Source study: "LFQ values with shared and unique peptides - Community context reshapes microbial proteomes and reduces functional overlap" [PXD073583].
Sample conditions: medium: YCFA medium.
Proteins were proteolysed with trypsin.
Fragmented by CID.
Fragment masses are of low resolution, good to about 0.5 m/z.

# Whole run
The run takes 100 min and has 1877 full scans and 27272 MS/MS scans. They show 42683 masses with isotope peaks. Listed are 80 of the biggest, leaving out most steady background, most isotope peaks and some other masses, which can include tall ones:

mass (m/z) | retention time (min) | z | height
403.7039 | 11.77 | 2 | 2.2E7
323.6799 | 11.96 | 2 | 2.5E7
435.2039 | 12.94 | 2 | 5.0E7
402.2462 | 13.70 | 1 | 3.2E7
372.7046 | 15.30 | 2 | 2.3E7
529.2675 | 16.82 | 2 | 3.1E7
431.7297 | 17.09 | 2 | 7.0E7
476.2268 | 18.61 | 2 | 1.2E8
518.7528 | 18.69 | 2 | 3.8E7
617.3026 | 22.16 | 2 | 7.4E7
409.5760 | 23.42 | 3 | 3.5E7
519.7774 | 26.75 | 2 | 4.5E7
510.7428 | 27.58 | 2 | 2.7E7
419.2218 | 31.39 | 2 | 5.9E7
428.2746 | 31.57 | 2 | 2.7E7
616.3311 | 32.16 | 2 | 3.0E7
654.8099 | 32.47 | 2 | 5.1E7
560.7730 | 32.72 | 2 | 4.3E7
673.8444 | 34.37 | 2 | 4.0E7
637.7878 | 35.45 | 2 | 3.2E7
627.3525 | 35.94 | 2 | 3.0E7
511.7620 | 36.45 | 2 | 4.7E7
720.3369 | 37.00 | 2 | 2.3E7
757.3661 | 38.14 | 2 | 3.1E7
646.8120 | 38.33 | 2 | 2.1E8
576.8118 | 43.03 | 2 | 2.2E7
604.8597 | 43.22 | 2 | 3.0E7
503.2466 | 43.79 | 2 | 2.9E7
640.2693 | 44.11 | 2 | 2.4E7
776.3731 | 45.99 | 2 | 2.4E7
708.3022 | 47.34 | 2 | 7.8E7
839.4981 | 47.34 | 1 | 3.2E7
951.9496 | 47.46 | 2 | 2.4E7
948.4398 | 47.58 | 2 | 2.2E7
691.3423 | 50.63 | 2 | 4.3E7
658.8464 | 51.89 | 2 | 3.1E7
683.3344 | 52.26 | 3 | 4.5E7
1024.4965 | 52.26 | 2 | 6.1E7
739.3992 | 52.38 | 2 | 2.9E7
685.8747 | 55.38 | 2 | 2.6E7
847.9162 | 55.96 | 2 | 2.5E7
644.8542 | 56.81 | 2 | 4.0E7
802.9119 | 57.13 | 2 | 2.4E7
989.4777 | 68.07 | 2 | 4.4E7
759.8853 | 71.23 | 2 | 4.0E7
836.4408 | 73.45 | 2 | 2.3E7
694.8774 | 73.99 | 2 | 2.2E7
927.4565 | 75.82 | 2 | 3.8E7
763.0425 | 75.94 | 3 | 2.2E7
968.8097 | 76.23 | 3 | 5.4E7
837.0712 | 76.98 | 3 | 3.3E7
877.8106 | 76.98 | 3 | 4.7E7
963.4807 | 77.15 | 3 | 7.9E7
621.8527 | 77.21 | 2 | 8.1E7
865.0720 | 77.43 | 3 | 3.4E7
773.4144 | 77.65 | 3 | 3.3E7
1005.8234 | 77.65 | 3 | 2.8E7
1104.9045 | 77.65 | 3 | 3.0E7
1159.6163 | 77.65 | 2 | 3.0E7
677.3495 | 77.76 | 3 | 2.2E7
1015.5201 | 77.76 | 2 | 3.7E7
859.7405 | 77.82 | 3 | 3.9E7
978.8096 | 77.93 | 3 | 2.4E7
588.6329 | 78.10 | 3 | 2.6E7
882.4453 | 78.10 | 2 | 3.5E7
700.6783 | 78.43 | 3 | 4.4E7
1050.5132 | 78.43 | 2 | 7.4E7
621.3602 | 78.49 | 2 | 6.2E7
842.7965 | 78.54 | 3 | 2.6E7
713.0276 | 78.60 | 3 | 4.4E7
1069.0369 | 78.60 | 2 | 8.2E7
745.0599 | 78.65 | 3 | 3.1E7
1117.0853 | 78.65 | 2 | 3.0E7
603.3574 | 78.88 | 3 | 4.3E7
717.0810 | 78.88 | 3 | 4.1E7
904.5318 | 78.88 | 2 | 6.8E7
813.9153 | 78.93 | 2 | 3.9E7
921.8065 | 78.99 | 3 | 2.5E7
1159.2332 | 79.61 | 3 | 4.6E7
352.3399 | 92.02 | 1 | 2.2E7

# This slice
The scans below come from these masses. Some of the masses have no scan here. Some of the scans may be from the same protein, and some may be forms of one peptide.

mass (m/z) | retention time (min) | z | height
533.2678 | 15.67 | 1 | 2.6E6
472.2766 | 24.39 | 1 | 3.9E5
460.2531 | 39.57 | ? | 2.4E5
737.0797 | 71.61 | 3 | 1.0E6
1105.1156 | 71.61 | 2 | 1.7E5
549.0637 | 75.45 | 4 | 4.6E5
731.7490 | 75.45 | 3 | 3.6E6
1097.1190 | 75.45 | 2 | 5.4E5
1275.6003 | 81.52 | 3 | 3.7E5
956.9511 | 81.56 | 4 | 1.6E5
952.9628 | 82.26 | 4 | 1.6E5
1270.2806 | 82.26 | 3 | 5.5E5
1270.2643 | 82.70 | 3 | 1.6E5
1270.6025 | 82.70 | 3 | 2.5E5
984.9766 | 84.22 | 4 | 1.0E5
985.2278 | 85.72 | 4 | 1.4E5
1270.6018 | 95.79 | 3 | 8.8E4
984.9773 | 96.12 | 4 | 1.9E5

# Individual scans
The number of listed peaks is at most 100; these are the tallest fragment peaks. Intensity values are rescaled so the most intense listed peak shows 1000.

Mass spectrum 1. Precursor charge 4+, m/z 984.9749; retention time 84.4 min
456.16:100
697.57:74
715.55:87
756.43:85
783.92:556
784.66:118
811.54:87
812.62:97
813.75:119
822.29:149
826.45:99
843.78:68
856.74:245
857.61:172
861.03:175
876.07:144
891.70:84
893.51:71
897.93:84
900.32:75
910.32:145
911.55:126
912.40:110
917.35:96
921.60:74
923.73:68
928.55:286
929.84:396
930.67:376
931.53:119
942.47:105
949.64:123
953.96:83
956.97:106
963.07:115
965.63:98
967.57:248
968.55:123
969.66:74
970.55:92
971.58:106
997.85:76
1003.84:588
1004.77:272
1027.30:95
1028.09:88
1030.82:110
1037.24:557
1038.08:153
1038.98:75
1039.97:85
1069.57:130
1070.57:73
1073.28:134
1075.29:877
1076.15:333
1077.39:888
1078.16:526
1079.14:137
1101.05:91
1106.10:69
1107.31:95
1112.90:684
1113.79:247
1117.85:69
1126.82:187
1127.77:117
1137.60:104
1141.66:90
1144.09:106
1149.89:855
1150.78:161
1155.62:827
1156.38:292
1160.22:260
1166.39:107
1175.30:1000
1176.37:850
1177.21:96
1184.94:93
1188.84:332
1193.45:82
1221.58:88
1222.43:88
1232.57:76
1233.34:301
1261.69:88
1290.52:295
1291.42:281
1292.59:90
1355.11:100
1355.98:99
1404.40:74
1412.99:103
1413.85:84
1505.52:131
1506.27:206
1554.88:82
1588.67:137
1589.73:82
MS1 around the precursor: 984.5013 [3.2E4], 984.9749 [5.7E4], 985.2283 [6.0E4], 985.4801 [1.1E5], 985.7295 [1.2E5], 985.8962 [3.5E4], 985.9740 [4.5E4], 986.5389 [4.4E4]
Matched peaks: 1077.39 = y18²⁺; 1126.82 = y19²⁺ +V; 1175.30 = y20²⁺ +P; 783.92 = y20³⁺; 1232.57 = y21²⁺ +D; 1290.52 = y22²⁺ +D; 1505.52 = y26²⁺; 1554.88 = y27²⁺ +V; 1037.24 = y27³⁺; 1075.29 = y28³⁺ +N; 1112.90 = y29³⁺ +L; 1155.62 = y30³⁺ +Q; 715.55 = b7; 928.55 = b9 +NV; 1588.67 = b15; 1039.97 = b19²⁺; 456.16 = b5-H2O; 967.57 = b10-H2O; 1003.84 = y17²⁺ or y26³⁺; 968.55 = b10-H2O 13C; 1589.73 = b15 13C
Interpretation: DGTTVQLNVGEDEDDPVFFFSDLLIHLAAEQMDKK
Confidence: 0.90

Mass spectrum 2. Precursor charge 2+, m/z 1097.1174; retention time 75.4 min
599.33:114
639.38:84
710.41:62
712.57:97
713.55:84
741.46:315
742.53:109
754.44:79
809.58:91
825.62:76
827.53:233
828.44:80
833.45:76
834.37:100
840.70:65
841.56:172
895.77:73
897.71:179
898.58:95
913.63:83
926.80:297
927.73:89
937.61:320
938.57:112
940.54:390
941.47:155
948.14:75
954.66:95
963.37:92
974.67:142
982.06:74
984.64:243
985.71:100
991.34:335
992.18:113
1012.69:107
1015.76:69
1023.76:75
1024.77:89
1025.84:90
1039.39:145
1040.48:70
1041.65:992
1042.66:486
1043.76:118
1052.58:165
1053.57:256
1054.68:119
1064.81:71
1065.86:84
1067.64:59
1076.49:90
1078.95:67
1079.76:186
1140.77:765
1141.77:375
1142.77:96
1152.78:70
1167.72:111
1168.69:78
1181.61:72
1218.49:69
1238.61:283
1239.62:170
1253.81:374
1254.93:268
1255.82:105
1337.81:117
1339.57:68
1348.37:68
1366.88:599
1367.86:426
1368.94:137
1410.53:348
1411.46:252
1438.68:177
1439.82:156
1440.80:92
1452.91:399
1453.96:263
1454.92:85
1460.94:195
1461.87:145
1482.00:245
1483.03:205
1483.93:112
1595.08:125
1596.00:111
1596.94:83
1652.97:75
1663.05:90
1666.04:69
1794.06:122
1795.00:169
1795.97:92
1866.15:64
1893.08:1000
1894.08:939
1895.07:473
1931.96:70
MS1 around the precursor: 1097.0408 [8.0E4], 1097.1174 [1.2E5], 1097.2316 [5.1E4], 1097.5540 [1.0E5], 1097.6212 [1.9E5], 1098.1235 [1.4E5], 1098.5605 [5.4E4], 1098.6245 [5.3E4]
Matched peaks: 741.46 = y7; 984.64 = y9 +SR; 1041.65 = y10 +G; 1140.77 = y11 +V; 1253.81 = y12 +I; 1366.88 = y13 +L; 1482.00 = y14 +D; 1595.08 = y15 +L; 1666.04 = y16 +A; 833.45 = y16²⁺; 1795.00 = y17 +E; 926.80 = y18²⁺ +G; 991.34 = y19²⁺ +E; 599.33 = b6; 712.57 = b7 +L; 827.53 = b8 +D; 940.54 = b9 +L; 1053.57 = b10 +I; 1152.78 = b11 +V; 1452.91 = b14 +GSR; 1663.05 = b16 +PL; 1794.06 = b17 +M; 1893.08 = b18 +V; 1023.76 = y10-H2O; 982.06 = y19-H2O²⁺; 897.71 = y8 or b17²⁺; 742.53 = y7 13C; 828.44 = b8 13C; 941.47 = b9 13C; 985.71 = y9 13C; 1042.66 = y10 13C; 1054.68 = b10 13C; 1141.77 = y11 13C; 1254.93 = y12 13C; 1367.86 = y13 13C; 1453.96 = b14 13C; 1483.03 = y14 13C; 1596.00 = y15 13C; 1795.97 = y17 13C; 1894.08 = b18 13C
Interpretation: VIEGEALDLIVGSRPLMVPGK
Confidence: 0.99

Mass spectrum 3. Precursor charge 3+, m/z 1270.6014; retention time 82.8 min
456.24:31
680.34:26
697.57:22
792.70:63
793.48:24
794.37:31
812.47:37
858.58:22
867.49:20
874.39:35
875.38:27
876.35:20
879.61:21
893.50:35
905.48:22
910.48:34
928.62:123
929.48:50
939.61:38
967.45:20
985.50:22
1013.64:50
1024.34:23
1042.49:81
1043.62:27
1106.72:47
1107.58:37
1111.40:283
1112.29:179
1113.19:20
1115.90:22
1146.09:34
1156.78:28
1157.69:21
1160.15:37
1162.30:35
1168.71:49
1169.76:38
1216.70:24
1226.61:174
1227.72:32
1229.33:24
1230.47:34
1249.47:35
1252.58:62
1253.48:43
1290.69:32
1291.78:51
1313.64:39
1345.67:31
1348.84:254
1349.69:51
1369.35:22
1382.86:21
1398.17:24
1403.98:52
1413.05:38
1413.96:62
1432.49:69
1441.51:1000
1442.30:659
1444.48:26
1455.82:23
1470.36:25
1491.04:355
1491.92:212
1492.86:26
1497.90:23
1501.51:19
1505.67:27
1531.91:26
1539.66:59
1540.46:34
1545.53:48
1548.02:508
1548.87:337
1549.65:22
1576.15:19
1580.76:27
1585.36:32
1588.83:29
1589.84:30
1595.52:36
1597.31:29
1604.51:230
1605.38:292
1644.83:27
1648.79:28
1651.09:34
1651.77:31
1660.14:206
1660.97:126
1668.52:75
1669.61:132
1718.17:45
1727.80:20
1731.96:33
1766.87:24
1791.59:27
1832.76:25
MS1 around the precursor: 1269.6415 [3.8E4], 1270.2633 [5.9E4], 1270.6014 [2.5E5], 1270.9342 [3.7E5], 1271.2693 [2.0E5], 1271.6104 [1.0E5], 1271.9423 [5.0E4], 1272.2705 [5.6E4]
Compared with scan 1, this peptide measures about 127.09 Da lighter. Recurring here: that scan's b9 and b15. Moved by the same mass, divided by the ion's charge: that scan's y18²⁺ to 1013.64 (y17²⁺ here), y20²⁺ to 1111.40 (y19²⁺ here), y22²⁺ to 1226.61 (y21²⁺ here), y26²⁺ to 1441.51 (y25²⁺ here), y27²⁺ to 1491.04 (y26²⁺ here).
Matched peaks: 1382.86 = y12; 1497.90 = y13 +D; 1731.96 = y15 +FS; 1013.64 = y17²⁺ +FF; 1111.40 = y19²⁺ +PV; 1226.61 = y21²⁺ +DD; 1348.84 = y23²⁺ +DE; 1441.51 = y25²⁺ +GE; 1491.04 = y26²⁺ +V; 1548.02 = y27²⁺ +N; 1604.51 = y28²⁺ +L; 928.62 = b9; 985.50 = b10 +G; 1588.83 = b15; 1644.83 = b30²⁺; 456.24 = b5-H2O; 910.48 = b9-H2O; 967.45 = b10-H2O; 1660.14 = y29-H2O²⁺ or y29-NH3²⁺; 929.48 = b9 13C; 1589.84 = b15 13C
Interpretation: DGTTVQLNVGEDEDDPVFFFSDLLIHLAAEQ[Deamidated]MDK
Confidence: 0.65

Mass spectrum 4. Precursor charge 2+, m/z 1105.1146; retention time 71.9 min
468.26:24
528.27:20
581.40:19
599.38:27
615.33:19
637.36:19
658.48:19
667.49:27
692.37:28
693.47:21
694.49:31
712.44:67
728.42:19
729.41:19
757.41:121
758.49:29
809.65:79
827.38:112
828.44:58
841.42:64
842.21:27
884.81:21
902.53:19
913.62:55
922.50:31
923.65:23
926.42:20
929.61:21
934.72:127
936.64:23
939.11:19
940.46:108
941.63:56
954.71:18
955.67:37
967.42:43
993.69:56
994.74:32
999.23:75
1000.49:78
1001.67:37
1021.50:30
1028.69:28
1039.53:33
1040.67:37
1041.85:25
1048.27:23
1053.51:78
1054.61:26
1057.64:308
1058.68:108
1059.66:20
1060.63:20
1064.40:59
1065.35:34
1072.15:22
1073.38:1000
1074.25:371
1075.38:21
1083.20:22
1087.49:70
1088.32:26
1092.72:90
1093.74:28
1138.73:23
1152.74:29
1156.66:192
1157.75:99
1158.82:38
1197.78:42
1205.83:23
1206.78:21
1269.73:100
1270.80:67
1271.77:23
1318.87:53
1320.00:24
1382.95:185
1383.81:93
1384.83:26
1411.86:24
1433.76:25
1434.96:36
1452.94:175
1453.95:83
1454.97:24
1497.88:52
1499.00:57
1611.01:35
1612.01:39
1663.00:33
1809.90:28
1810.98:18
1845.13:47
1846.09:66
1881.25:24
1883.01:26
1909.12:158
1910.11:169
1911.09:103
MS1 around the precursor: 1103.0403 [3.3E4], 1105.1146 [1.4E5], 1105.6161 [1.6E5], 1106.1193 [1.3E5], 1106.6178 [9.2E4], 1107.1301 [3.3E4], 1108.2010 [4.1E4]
Relative to scan 2, this peptide measures about 15.99 Da heavier. Shared peaks include scan 2's b6, b7, b8, b9, b10, b11, b14 and b16. Moved by the same mass: scan 2's b17 to 1809.90, b18 to 1909.12, y7 to 757.41, y9 to 1000.49, y10 to 1057.64.
Matched peaks: 757.41 = y7; 913.62 = y8 +R; 1000.49 = y9 +S; 1057.64 = y10 +G; 1156.66 = y11 +V; 1269.73 = y12 +I; 1382.95 = y13 +L; 1497.88 = y14 +D; 1611.01 = y15 +L; 934.72 = y18²⁺ +GEA; 528.27 = b5; 599.38 = b6 +A; 712.44 = b7 +L; 827.38 = b8 +D; 940.46 = b9 +L; 1053.51 = b10 +I; 1152.74 = b11 +V; 1452.94 = b14 +GSR; 1663.00 = b16 +PL; 1809.90 = b17 +M[Oxidation]; 1909.12 = b18 +V; 1039.53 = y10-H2O; 1138.73 = y11-H2O; 694.49 = b7-H2O; 922.50 = b9-H2O; 758.49 = y7 13C; 828.44 = b8 13C; 923.65 = b9-H2O 13C; 941.63 = b9 13C; 1001.67 = y9 13C; 1054.61 = b10 13C; 1058.68 = y10 13C; 1157.75 = y11 13C; 1270.80 = y12 13C; 1383.81 = y13 13C; 1453.95 = b14 13C; 1499.00 = y14 13C; 1612.01 = y15 13C; 1910.11 = b18 13C
Interpretation: VIEGEALDLIVGSRPLM[Oxidation]VPGK
Confidence: 0.99

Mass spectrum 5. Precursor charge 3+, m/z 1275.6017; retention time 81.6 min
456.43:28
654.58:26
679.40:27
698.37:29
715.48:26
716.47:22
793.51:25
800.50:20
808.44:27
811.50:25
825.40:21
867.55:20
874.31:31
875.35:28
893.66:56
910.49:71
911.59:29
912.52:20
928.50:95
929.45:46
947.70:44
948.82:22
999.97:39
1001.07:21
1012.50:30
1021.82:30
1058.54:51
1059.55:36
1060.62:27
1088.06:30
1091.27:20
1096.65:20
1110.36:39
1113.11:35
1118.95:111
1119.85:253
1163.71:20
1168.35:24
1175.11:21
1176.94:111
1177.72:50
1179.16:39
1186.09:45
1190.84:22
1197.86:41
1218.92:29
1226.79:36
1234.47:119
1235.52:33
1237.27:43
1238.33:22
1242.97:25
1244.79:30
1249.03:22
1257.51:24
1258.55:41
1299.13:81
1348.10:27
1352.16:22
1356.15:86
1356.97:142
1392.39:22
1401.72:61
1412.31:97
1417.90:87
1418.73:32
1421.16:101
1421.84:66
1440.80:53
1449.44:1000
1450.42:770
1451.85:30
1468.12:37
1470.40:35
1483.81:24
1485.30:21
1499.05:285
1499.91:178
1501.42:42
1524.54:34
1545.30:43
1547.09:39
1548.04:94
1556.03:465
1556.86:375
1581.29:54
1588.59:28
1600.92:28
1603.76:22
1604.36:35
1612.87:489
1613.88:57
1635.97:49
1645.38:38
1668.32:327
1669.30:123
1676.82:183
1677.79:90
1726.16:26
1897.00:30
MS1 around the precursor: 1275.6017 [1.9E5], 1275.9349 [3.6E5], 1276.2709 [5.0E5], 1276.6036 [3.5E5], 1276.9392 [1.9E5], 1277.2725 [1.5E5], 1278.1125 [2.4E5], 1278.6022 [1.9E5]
Relative to scan 1, the neutral mass is about 112.09 Da lighter. Recurring here: scan 1's b7, b9 and b15. Moved by the same mass, divided by the ion's charge: scan 1's y20²⁺ to 1118.95 (y19²⁺ here), y21²⁺ to 1176.94 (y20²⁺ here), y22²⁺ to 1234.47 (y21²⁺ here), y26²⁺ to 1449.44 (y25²⁺ here), y27²⁺ to 1499.05 (y26²⁺ here).
Matched peaks: 808.44 = y7; 1058.54 = y9 +HL; 1118.95 = y19²⁺; 1176.94 = y20²⁺ +D; 1234.47 = y21²⁺ +D; 1356.15 = y23²⁺ +DE; 1449.44 = y25²⁺ +GE; 1499.05 = y26²⁺ +V; 1556.03 = y27²⁺ +N; 715.48 = b7; 928.50 = b9 +NV; 1588.59 = b15; 698.37 = b7-NH3; 910.49 = b9-H2O; 911.59 = b9-H2O 13C; 929.45 = b9 13C; 1059.55 = y9 13C
Interpretation: DGTTVQLNVGEDEDDPVFFFSDLLIHLAAEQM[Oxidation]DK
Confidence: 0.90

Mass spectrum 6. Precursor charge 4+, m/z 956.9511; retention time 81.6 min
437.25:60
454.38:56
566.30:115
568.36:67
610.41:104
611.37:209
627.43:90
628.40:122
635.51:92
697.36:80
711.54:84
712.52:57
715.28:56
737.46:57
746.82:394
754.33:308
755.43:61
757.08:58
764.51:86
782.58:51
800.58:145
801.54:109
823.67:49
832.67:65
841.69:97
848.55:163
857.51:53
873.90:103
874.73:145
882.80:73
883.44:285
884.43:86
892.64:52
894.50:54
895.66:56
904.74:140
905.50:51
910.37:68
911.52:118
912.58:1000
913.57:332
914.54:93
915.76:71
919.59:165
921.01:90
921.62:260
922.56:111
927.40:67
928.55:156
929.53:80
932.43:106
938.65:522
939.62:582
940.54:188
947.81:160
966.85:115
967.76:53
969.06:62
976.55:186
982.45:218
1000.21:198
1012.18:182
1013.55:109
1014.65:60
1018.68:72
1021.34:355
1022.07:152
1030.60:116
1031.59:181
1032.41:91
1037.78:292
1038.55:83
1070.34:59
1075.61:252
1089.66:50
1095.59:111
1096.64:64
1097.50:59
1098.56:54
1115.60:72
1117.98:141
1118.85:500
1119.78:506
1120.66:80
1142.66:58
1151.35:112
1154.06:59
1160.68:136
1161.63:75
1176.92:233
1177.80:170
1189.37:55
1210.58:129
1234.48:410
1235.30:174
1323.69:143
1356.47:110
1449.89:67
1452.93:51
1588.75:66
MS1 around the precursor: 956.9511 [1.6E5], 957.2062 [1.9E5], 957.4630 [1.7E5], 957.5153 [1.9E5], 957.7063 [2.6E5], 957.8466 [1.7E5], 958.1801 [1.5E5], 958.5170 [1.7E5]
Same neutral mass as scan 5, at another charge and at about the same time. Shared peaks include scan 5's b7, b9, b15, y19²⁺, y20²⁺, y21²⁺ and y23²⁺.
Matched peaks: 921.62 = y8; 757.08 = y13²⁺; 800.58 = y14²⁺ +S; 873.90 = y15²⁺ +F; 1021.34 = y17²⁺ +FF; 1118.85 = y19²⁺ +PV; 746.82 = y19³⁺; 1176.92 = y20²⁺ +D; 1234.48 = y21²⁺ +D; 1356.47 = y23²⁺ +DE; 904.74 = y23³⁺; 1037.78 = y27³⁺; 1117.98 = y29³⁺ +QL; 715.28 = b7; 928.55 = b9 +NV; 1588.75 = b15; 1452.93 = b26²⁺; 1012.18 = y17-H2O²⁺; 697.36 = b7-H2O; 910.37 = b9-H2O; 911.52 = b9-NH3; 947.81 = y24³⁺ or y16²⁺; 966.85 = b18²⁺ or y25³⁺; 922.56 = y8 13C; 929.53 = b9 13C
Interpretation: DGTTVQLNVGEDEDDPVFFFSDLLIHLAAEQM[Oxidation]DK
Confidence: 0.99

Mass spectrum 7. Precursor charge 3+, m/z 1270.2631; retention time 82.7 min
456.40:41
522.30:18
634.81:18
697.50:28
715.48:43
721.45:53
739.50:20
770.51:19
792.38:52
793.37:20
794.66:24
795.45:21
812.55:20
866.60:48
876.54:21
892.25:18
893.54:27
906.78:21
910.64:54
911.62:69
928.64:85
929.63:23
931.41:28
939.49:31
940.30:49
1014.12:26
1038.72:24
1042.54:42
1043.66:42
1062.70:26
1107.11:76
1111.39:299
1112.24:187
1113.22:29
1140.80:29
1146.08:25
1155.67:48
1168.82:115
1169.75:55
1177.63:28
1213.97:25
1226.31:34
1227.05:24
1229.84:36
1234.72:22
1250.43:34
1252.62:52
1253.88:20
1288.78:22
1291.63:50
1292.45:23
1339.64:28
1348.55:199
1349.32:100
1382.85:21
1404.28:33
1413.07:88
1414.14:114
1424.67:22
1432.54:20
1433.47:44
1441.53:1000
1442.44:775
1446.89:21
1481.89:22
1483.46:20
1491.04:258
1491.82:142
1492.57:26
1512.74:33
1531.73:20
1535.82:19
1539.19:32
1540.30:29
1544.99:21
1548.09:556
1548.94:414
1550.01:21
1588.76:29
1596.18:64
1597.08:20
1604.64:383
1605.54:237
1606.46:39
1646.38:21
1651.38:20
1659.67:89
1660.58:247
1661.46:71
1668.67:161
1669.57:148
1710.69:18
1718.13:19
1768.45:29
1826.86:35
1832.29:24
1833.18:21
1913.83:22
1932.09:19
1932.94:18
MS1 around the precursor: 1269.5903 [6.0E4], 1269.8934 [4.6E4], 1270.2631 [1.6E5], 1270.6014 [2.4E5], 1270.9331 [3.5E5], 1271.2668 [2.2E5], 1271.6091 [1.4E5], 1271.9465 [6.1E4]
Compared with scan 6, this peptide measures about 16.01 Da lighter. Shared peaks include scan 6's b7, b9 and b15. Shifted by that mass, divided by the ion's charge: that scan's y20²⁺ to 1168.82, y23²⁺ to 1348.55.
Matched peaks: 721.45 = y6; 792.38 = y7 +A; 1042.54 = y9 +HL; 1155.67 = y10 +I; 939.49 = y16²⁺; 1062.70 = y18²⁺ +VF; 1111.39 = y19²⁺ +P; 1168.82 = y20²⁺ +D; 1348.55 = y23²⁺ +DED; 1413.07 = y24²⁺ +E; 1441.53 = y25²⁺ +G; 1491.04 = y26²⁺ +V; 1548.09 = y27²⁺ +N; 1604.64 = y28²⁺ +L; 1768.45 = y31²⁺ +TVQ; 715.48 = b7; 928.64 = b9 +NV; 1588.76 = b15; 1544.99 = b28²⁺; 1913.83 = b18-H2O; 1659.67 = y29-H2O²⁺ or y29-NH3²⁺; 1668.67 = b16-NH3 or y29²⁺; 793.37 = y7 13C; 929.63 = b9 13C
Interpretation: DGTTVQLNVGEDEDDPVFFFSDLLIHLAAEQMDK
Confidence: 0.99

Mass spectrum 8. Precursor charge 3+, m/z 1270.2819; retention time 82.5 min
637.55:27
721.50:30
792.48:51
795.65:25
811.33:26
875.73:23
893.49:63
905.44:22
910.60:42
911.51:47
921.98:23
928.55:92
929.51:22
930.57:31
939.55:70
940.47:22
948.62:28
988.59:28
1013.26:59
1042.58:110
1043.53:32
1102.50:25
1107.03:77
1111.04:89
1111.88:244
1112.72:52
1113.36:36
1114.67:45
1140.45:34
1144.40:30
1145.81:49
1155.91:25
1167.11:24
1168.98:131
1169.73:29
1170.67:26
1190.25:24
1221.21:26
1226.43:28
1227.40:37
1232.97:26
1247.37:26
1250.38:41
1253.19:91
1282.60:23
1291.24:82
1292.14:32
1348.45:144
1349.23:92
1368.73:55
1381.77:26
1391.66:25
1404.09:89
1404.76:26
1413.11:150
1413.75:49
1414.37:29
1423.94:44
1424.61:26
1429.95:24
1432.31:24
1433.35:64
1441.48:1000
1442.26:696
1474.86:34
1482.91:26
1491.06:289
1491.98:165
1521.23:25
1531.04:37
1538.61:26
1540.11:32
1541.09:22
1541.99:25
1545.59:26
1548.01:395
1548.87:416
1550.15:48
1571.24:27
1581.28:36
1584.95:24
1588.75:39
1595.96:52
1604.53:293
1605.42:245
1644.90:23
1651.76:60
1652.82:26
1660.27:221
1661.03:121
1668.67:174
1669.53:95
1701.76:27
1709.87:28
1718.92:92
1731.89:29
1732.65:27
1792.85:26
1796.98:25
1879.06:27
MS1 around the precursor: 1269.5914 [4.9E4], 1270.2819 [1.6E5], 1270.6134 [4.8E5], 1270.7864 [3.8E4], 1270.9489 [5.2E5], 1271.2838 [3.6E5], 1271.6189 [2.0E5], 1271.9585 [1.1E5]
Same precursor as scan 7 and at about the same time. The peaks in common include that scan's y19²⁺, y20²⁺, y23²⁺, y24²⁺, y25²⁺, y26²⁺, y27²⁺ and y28²⁺.
Matched peaks: 905.44 = y8; 1042.58 = y9 +H; 1381.77 = y12 +LLI; 1111.04 = y19²⁺; 1168.98 = y20²⁺ +D; 1348.45 = y23²⁺ +DED; 1413.11 = y24²⁺ +E; 1441.48 = y25²⁺ +G; 1491.06 = y26²⁺ +V; 1548.01 = y27²⁺ +N; 1604.53 = y28²⁺ +L; 928.55 = b9; 1114.67 = b11 +GE; 1588.75 = b15; 1644.90 = b30²⁺; 1404.09 = y24-H2O²⁺ or y24-NH3²⁺; 1668.67 = b16-NH3 or y29²⁺; 929.51 = b9 13C; 1043.53 = y9 13C
Interpretation: DGTTVQLNVGEDEDDPVFFFSDLLIHLAAEQMDK
Confidence: 0.90

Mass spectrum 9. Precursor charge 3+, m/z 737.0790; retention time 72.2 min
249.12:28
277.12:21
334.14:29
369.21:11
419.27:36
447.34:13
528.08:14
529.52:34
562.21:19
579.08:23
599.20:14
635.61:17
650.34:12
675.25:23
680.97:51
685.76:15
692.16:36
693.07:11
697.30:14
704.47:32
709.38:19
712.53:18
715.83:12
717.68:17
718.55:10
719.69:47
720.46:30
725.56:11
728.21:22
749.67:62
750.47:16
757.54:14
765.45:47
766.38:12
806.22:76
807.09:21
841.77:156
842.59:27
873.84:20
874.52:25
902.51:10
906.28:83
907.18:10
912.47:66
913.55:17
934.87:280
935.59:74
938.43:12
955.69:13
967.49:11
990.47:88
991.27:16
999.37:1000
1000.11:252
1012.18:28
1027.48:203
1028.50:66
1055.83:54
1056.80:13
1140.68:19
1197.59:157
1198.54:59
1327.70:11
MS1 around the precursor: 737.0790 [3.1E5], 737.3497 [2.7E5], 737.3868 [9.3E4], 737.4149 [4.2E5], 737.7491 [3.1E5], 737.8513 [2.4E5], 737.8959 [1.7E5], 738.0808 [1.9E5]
Relative to scan 2, the neutral mass is about 15.99 Da heavier. Shifted by that mass, divided by the ion's charge: scan 2's y16²⁺ to 841.77, y18²⁺ to 934.87, y19²⁺ to 999.37.
Matched peaks: 529.52 = y10²⁺; 579.08 = y11²⁺ +V; 692.16 = y13²⁺ +LI; 749.67 = y14²⁺ +D; 806.22 = y15²⁺ +L; 841.77 = y16²⁺ +A; 906.28 = y17²⁺ +E; 934.87 = y18²⁺ +G; 999.37 = y19²⁺ +E; 1055.83 = y20²⁺ +I; 912.47 = a9; 990.47 = y19-H2O²⁺ or y19-NH3²⁺
Interpretation: VIEGEALDLIVGSRPLM[Oxidation]VPGK
Confidence: 0.98

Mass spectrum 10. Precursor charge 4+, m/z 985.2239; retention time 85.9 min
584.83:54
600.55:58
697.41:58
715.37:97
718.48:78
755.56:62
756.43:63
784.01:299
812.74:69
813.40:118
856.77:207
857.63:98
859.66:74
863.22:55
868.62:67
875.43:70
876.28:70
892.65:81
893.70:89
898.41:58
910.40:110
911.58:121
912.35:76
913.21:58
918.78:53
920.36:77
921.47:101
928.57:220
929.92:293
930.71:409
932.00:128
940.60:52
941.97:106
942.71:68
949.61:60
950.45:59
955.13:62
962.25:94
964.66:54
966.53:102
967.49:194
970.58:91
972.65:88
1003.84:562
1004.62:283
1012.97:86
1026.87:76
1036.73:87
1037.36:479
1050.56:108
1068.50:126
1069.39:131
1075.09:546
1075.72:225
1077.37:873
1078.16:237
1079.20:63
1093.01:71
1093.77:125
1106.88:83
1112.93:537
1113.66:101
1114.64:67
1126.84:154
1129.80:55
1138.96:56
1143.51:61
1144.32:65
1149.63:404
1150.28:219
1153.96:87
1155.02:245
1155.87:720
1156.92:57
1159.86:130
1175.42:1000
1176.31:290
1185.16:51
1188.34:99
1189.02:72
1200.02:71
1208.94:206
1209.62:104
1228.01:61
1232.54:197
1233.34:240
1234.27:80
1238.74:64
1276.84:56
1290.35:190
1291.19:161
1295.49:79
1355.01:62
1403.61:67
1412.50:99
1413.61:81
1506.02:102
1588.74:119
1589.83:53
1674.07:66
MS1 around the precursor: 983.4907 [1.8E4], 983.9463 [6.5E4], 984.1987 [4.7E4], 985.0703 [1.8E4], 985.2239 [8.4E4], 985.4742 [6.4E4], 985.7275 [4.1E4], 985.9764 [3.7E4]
Relative to scan 1, this peptide measures about 1.00 Da heavier. Recurring here: scan 1's b9, b15, y18²⁺, y20²⁺, y27³⁺, y28³⁺, y29³⁺ and y30³⁺.
Matched peaks: 921.47 = y8; 813.40 = y14²⁺; 930.71 = y16²⁺ +FS; 1003.84 = y17²⁺ +F; 1077.37 = y18²⁺ +F; 1175.42 = y20²⁺ +PV; 1233.34 = y21²⁺ +D; 1506.02 = y26²⁺; 1037.36 = y27³⁺ +V; 1075.09 = y28³⁺ +N; 1112.93 = y29³⁺ +L; 1155.87 = y30³⁺ +Q; 715.37 = b7; 928.57 = b9 +NV; 1588.74 = b15; 966.53 = b18²⁺ +PVF; 1113.66 = b20²⁺ +FF; 697.41 = b7-H2O; 910.40 = b9-H2O; 967.49 = b10-H2O; 1589.83 = b15 13C
Interpretation: DGTTVQLNVGEDEDDPVFFFSDLLIHLAAEQ[Deamidated]MDKK
Confidence: 0.60
Other possibilities: DGTTVQLNVGEDEDDPVFFFSDLLIHLAAEQMDKK via the M+1 peak (confidence 0.25)

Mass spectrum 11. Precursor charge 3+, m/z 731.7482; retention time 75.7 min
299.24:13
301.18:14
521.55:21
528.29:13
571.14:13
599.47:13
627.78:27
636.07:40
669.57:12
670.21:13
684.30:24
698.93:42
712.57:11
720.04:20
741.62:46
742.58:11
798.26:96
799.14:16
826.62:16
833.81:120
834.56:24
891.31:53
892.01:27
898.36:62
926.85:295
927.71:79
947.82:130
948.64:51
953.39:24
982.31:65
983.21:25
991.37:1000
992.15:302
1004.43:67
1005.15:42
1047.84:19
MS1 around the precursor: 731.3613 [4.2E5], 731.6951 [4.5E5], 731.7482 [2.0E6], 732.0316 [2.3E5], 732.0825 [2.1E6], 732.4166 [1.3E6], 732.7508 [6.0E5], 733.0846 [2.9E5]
Same neutral mass as scan 2, in a different charge state and at about the same time. Recurring here: that scan's y16²⁺, y18²⁺ and y19²⁺.
Matched peaks: 521.55 = y10²⁺; 798.26 = y15²⁺; 833.81 = y16²⁺ +A; 898.36 = y17²⁺ +E; 926.85 = y18²⁺ +G; 991.37 = y19²⁺ +E; 698.93 = y20³⁺ +I; 528.29 = b5
Interpretation: VIEGEALDLIVGSRPLMVPGK
Confidence: 0.99

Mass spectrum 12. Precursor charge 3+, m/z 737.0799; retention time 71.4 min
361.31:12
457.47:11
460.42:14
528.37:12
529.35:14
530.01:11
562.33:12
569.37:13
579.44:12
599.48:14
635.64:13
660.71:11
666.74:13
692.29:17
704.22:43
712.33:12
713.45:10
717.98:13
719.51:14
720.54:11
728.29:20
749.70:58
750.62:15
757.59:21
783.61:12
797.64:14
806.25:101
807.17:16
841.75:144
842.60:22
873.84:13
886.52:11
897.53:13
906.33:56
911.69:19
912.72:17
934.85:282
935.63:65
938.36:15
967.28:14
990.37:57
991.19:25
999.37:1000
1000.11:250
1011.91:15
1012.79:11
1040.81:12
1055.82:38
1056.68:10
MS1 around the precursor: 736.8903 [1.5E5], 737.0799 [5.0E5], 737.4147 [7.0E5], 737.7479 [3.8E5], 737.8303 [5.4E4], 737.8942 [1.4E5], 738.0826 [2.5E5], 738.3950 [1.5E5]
The same precursor as scan 9. Recurring here: scan 9's y14²⁺, y15²⁺, y16²⁺, y17²⁺, y18²⁺, y19²⁺ and y20²⁺.
Matched peaks: 757.59 = y7; 749.70 = y14²⁺; 806.25 = y15²⁺ +L; 841.75 = y16²⁺ +A; 906.33 = y17²⁺ +E; 934.85 = y18²⁺ +G; 999.37 = y19²⁺ +E; 1055.82 = y20²⁺ +I; 704.22 = y20³⁺; 990.37 = y19-H2O²⁺
Interpretation: VIEGEALDLIVGSRPLM[Oxidation]VPGK
Confidence: 0.95

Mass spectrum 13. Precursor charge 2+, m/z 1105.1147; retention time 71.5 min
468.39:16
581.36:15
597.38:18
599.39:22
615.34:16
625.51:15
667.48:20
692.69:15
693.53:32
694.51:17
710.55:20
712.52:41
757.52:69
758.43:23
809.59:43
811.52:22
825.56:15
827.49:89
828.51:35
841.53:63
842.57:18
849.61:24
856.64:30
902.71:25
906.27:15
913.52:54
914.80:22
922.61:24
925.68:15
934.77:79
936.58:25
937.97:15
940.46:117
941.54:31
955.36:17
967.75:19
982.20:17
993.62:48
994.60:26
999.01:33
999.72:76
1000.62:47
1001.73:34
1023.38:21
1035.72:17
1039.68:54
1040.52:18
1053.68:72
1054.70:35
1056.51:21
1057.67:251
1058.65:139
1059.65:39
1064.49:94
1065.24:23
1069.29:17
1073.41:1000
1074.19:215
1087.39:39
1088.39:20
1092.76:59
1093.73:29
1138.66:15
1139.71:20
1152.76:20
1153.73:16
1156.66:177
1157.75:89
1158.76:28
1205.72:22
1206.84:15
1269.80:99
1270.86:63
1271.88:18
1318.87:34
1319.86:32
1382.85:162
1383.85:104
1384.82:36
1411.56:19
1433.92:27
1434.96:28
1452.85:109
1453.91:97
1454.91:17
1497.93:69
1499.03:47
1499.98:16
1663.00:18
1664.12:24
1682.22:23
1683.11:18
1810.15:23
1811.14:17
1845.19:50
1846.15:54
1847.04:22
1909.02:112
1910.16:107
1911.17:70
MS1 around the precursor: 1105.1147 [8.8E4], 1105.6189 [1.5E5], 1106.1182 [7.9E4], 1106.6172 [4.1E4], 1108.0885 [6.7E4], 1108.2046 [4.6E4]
Same precursor as scan 4 and at about the same time. Shared peaks include scan 4's y8, y9, y10, y11, y12, y13, y14 and y18²⁺.
Matched peaks: 757.52 = y7; 913.52 = y8 +R; 1000.62 = y9 +S; 1057.67 = y10 +G; 1156.66 = y11 +V; 1269.80 = y12 +I; 1382.85 = y13 +L; 1497.93 = y14 +D; 841.53 = y16²⁺ +AL; 934.77 = y18²⁺ +GE; 599.39 = b6; 712.52 = b7 +L; 827.49 = b8 +D; 940.46 = b9 +L; 1053.68 = b10 +I; 1152.76 = b11 +V; 1452.85 = b14 +GSR; 1663.00 = b16 +PL; 1810.15 = b17 +M[Oxidation]; 1909.02 = b18 +V; 1039.68 = y10-H2O; 1664.12 = y16-H2O; 581.36 = b6-H2O; 809.59 = b8-H2O; 922.61 = b9-H2O; 1434.96 = b14-H2O; 758.43 = y7 13C; 828.51 = b8 13C; 941.54 = b9 13C; 1001.73 = y9 13C; 1054.70 = b10 13C; 1058.65 = y10 13C; 1153.73 = b11 13C; 1157.75 = y11 13C; 1270.86 = y12 13C; 1383.85 = y13 13C; 1453.91 = b14 13C; 1499.03 = y14 13C; 1910.16 = b18 13C
Interpretation: VIEGEALDLIVGSRPLM[Oxidation]VPGK
Confidence: 0.99

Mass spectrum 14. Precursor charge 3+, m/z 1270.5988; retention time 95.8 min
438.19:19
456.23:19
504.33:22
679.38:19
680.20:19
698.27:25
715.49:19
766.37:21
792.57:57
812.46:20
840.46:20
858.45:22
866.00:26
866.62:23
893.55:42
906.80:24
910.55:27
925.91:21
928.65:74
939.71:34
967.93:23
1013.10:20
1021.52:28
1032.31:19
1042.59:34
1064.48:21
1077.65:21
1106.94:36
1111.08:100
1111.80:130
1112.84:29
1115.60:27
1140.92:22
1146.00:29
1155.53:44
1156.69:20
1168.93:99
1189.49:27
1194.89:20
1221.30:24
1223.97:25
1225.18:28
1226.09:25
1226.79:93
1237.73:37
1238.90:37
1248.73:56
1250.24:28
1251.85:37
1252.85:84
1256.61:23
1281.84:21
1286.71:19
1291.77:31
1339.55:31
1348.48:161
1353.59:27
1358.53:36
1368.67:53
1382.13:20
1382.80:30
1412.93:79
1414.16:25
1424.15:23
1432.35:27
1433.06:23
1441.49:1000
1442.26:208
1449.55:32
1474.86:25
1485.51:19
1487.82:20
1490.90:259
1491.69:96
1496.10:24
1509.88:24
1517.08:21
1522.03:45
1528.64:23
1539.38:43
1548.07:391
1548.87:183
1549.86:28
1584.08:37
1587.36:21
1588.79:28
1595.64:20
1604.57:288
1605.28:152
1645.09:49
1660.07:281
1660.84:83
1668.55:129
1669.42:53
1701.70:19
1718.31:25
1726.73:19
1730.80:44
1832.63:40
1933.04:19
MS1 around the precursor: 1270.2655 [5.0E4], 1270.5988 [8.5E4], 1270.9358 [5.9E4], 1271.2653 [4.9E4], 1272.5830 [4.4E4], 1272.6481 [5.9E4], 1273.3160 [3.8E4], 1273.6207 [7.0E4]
Matched peaks: 1042.59 = y9; 1155.53 = y10 +I; 1730.80 = y15; 1013.10 = y17²⁺ +FF; 1111.08 = y19²⁺ +PV; 1168.93 = y20²⁺ +D; 1348.48 = y23²⁺ +DED; 1412.93 = y24²⁺ +E; 1441.49 = y25²⁺ +G; 1490.90 = y26²⁺ +V; 1548.07 = y27²⁺ +N[Deamidated]; 1604.57 = y28²⁺ +L; 1718.31 = y30²⁺ +VQ; 1115.60 = b11; 1509.88 = b27²⁺; 1660.07 = y29-H2O²⁺; 1668.55 = b16-H2O or y29²⁺; 1156.69 = y10 13C
Interpretation: DGTTVQLN[Deamidated]VGEDEDDPVFFFSDLLIHLAAEQMDK
Confidence: 0.25

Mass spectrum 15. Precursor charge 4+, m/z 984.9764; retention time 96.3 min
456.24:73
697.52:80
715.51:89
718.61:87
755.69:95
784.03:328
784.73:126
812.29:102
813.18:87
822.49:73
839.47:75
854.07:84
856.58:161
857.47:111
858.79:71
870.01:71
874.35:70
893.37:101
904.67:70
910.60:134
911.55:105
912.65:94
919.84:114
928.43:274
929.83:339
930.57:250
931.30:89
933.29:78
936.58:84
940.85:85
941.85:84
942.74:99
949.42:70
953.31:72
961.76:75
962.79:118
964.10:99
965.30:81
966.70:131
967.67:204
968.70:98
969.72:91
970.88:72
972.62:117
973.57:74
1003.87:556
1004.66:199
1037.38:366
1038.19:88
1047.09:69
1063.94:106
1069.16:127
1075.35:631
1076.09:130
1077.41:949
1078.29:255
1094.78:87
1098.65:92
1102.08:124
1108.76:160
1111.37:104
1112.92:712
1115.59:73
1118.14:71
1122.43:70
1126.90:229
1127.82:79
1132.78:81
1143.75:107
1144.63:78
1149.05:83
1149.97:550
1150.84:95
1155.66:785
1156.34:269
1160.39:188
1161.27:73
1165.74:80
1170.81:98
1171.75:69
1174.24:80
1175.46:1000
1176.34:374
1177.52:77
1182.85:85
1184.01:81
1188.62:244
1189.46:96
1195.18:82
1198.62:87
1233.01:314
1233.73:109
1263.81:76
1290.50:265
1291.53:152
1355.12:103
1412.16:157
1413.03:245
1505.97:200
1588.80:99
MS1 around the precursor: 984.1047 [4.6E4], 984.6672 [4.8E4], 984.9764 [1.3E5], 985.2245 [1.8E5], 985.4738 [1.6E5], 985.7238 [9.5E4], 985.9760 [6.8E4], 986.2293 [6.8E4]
The same precursor as scan 1, but 12 min later. Recurring here: scan 1's y18²⁺, y19²⁺, y20²⁺, y20³⁺, y21²⁺, y22²⁺, y29³⁺ and y30³⁺.
Matched peaks: 856.58 = y15²⁺; 1077.41 = y18²⁺ +FFF; 718.61 = y18³⁺; 1126.90 = y19²⁺ +V; 1175.46 = y20²⁺ +P; 784.03 = y20³⁺; 1233.01 = y21²⁺ +D; 1290.50 = y22²⁺ +D; 1355.12 = y23²⁺ +E; 1412.16 = y24²⁺ +D; 1112.92 = y29³⁺; 1155.66 = y30³⁺ +Q; 715.51 = b7; 928.43 = b9 +NV; 1588.80 = b15; 966.70 = b18²⁺ +PVF; 456.24 = b5-H2O; 1003.87 = y17²⁺ or y26³⁺
Interpretation: DGTTVQLNVGEDEDDPVFFFSDLLIHLAAEQMDKK
Confidence: 0.99

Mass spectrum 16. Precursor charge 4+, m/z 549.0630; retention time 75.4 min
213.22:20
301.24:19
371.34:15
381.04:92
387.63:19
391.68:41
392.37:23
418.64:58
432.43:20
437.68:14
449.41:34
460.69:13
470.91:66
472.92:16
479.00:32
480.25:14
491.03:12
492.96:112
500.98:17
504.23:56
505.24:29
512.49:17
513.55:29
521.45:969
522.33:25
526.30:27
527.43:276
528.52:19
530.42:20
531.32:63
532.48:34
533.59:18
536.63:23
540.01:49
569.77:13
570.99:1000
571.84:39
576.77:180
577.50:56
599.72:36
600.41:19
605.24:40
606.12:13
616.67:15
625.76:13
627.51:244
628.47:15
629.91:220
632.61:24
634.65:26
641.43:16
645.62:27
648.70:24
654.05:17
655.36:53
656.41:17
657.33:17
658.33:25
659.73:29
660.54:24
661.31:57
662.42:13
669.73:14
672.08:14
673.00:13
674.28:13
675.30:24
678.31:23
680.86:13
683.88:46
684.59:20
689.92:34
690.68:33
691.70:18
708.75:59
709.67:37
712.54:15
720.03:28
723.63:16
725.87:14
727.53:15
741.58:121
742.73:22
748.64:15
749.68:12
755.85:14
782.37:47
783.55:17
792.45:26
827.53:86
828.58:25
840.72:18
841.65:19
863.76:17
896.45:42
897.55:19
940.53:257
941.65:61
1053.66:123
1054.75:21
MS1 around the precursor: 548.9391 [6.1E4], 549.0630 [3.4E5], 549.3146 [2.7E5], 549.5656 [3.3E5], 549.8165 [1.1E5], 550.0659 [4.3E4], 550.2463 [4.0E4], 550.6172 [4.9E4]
Same neutral mass as scan 2, at another charge and at about the same time. The peaks in common include that scan's b8, b9 and b10.
Matched peaks: 531.32 = y5; 492.96 = y9²⁺; 521.45 = y10²⁺ +G; 570.99 = y11²⁺ +V; 381.04 = y11³⁺; 627.51 = y12²⁺ +I; 213.22 = b2 +VI; 827.53 = b8; 940.53 = b9 +L; 1053.66 = b10 +I; 527.43 = b10²⁺; 576.77 = b11²⁺ +V; 741.58 = y7 or y14²⁺; 828.58 = b8 13C; 941.65 = b9 13C; 1054.75 = b10 13C
Interpretation: VIEGEALDLIVGSRPLMVPGK
Confidence: 0.99

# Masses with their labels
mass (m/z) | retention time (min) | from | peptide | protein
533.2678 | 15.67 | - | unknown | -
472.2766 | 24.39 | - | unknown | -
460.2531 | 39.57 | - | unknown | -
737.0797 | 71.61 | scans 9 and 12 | VIEGEALDLIVGSRPLM[Oxidation]VPGK | M18 family aminopeptidase (A0A1M5ZKM1)
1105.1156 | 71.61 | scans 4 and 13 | VIEGEALDLIVGSRPLM[Oxidation]VPGK | M18 family aminopeptidase (A0A1M5ZKM1)
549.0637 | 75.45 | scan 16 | VIEGEALDLIVGSRPLMVPGK | M18 family aminopeptidase (A0A1M5ZKM1)
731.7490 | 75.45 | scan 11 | VIEGEALDLIVGSRPLMVPGK | M18 family aminopeptidase (A0A1M5ZKM1)
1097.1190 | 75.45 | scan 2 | VIEGEALDLIVGSRPLMVPGK | M18 family aminopeptidase (A0A1M5ZKM1)
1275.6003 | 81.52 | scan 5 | DGTTVQLNVGEDEDDPVFFFSDLLIHLAAEQM[Oxidation]DK | M18 family aminopeptidase (A0A1M5ZKM1)
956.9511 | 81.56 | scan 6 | DGTTVQLNVGEDEDDPVFFFSDLLIHLAAEQM[Oxidation]DK | M18 family aminopeptidase (A0A1M5ZKM1)
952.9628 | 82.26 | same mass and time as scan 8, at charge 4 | DGTTVQLNVGEDEDDPVFFFSDLLIHLAAEQMDK | M18 family aminopeptidase (A0A1M5ZKM1)
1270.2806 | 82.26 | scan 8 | DGTTVQLNVGEDEDDPVFFFSDLLIHLAAEQMDK | M18 family aminopeptidase (A0A1M5ZKM1)
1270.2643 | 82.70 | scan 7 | DGTTVQLNVGEDEDDPVFFFSDLLIHLAAEQMDK | M18 family aminopeptidase (A0A1M5ZKM1)
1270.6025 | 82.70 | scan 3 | DGTTVQLNVGEDEDDPVFFFSDLLIHLAAEQ[Deamidated]MDK (uncertain) | M18 family aminopeptidase (A0A1M5ZKM1), if the peptide is right
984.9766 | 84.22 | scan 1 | DGTTVQLNVGEDEDDPVFFFSDLLIHLAAEQMDKK | M18 family aminopeptidase (A0A1M5ZKM1)
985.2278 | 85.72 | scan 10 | DGTTVQLNVGEDEDDPVFFFSDLLIHLAAEQ[Deamidated]MDKK (uncertain) | M18 family aminopeptidase (A0A1M5ZKM1)
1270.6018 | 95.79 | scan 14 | DGTTVQLN[Deamidated]VGEDEDDPVFFFSDLLIHLAAEQMDK (only a guess) | M18 family aminopeptidase (A0A1M5ZKM1), if the peptide is right
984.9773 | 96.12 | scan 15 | DGTTVQLNVGEDEDDPVFFFSDLLIHLAAEQMDKK | M18 family aminopeptidase (A0A1M5ZKM1)

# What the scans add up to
- Scans 1, 2, 4, 5, 6, 7, 8, 9, 10, 11, 12, 13, 15 and 16: 3 peptides of M18 family aminopeptidase (SAMN02745229_02352, A0A1M5ZKM1, Butyrivibrio fibrisolvens). These scans cover residues 149-183 and 187-207 of its 497 residues. Scans 3 and 14 may belong here too.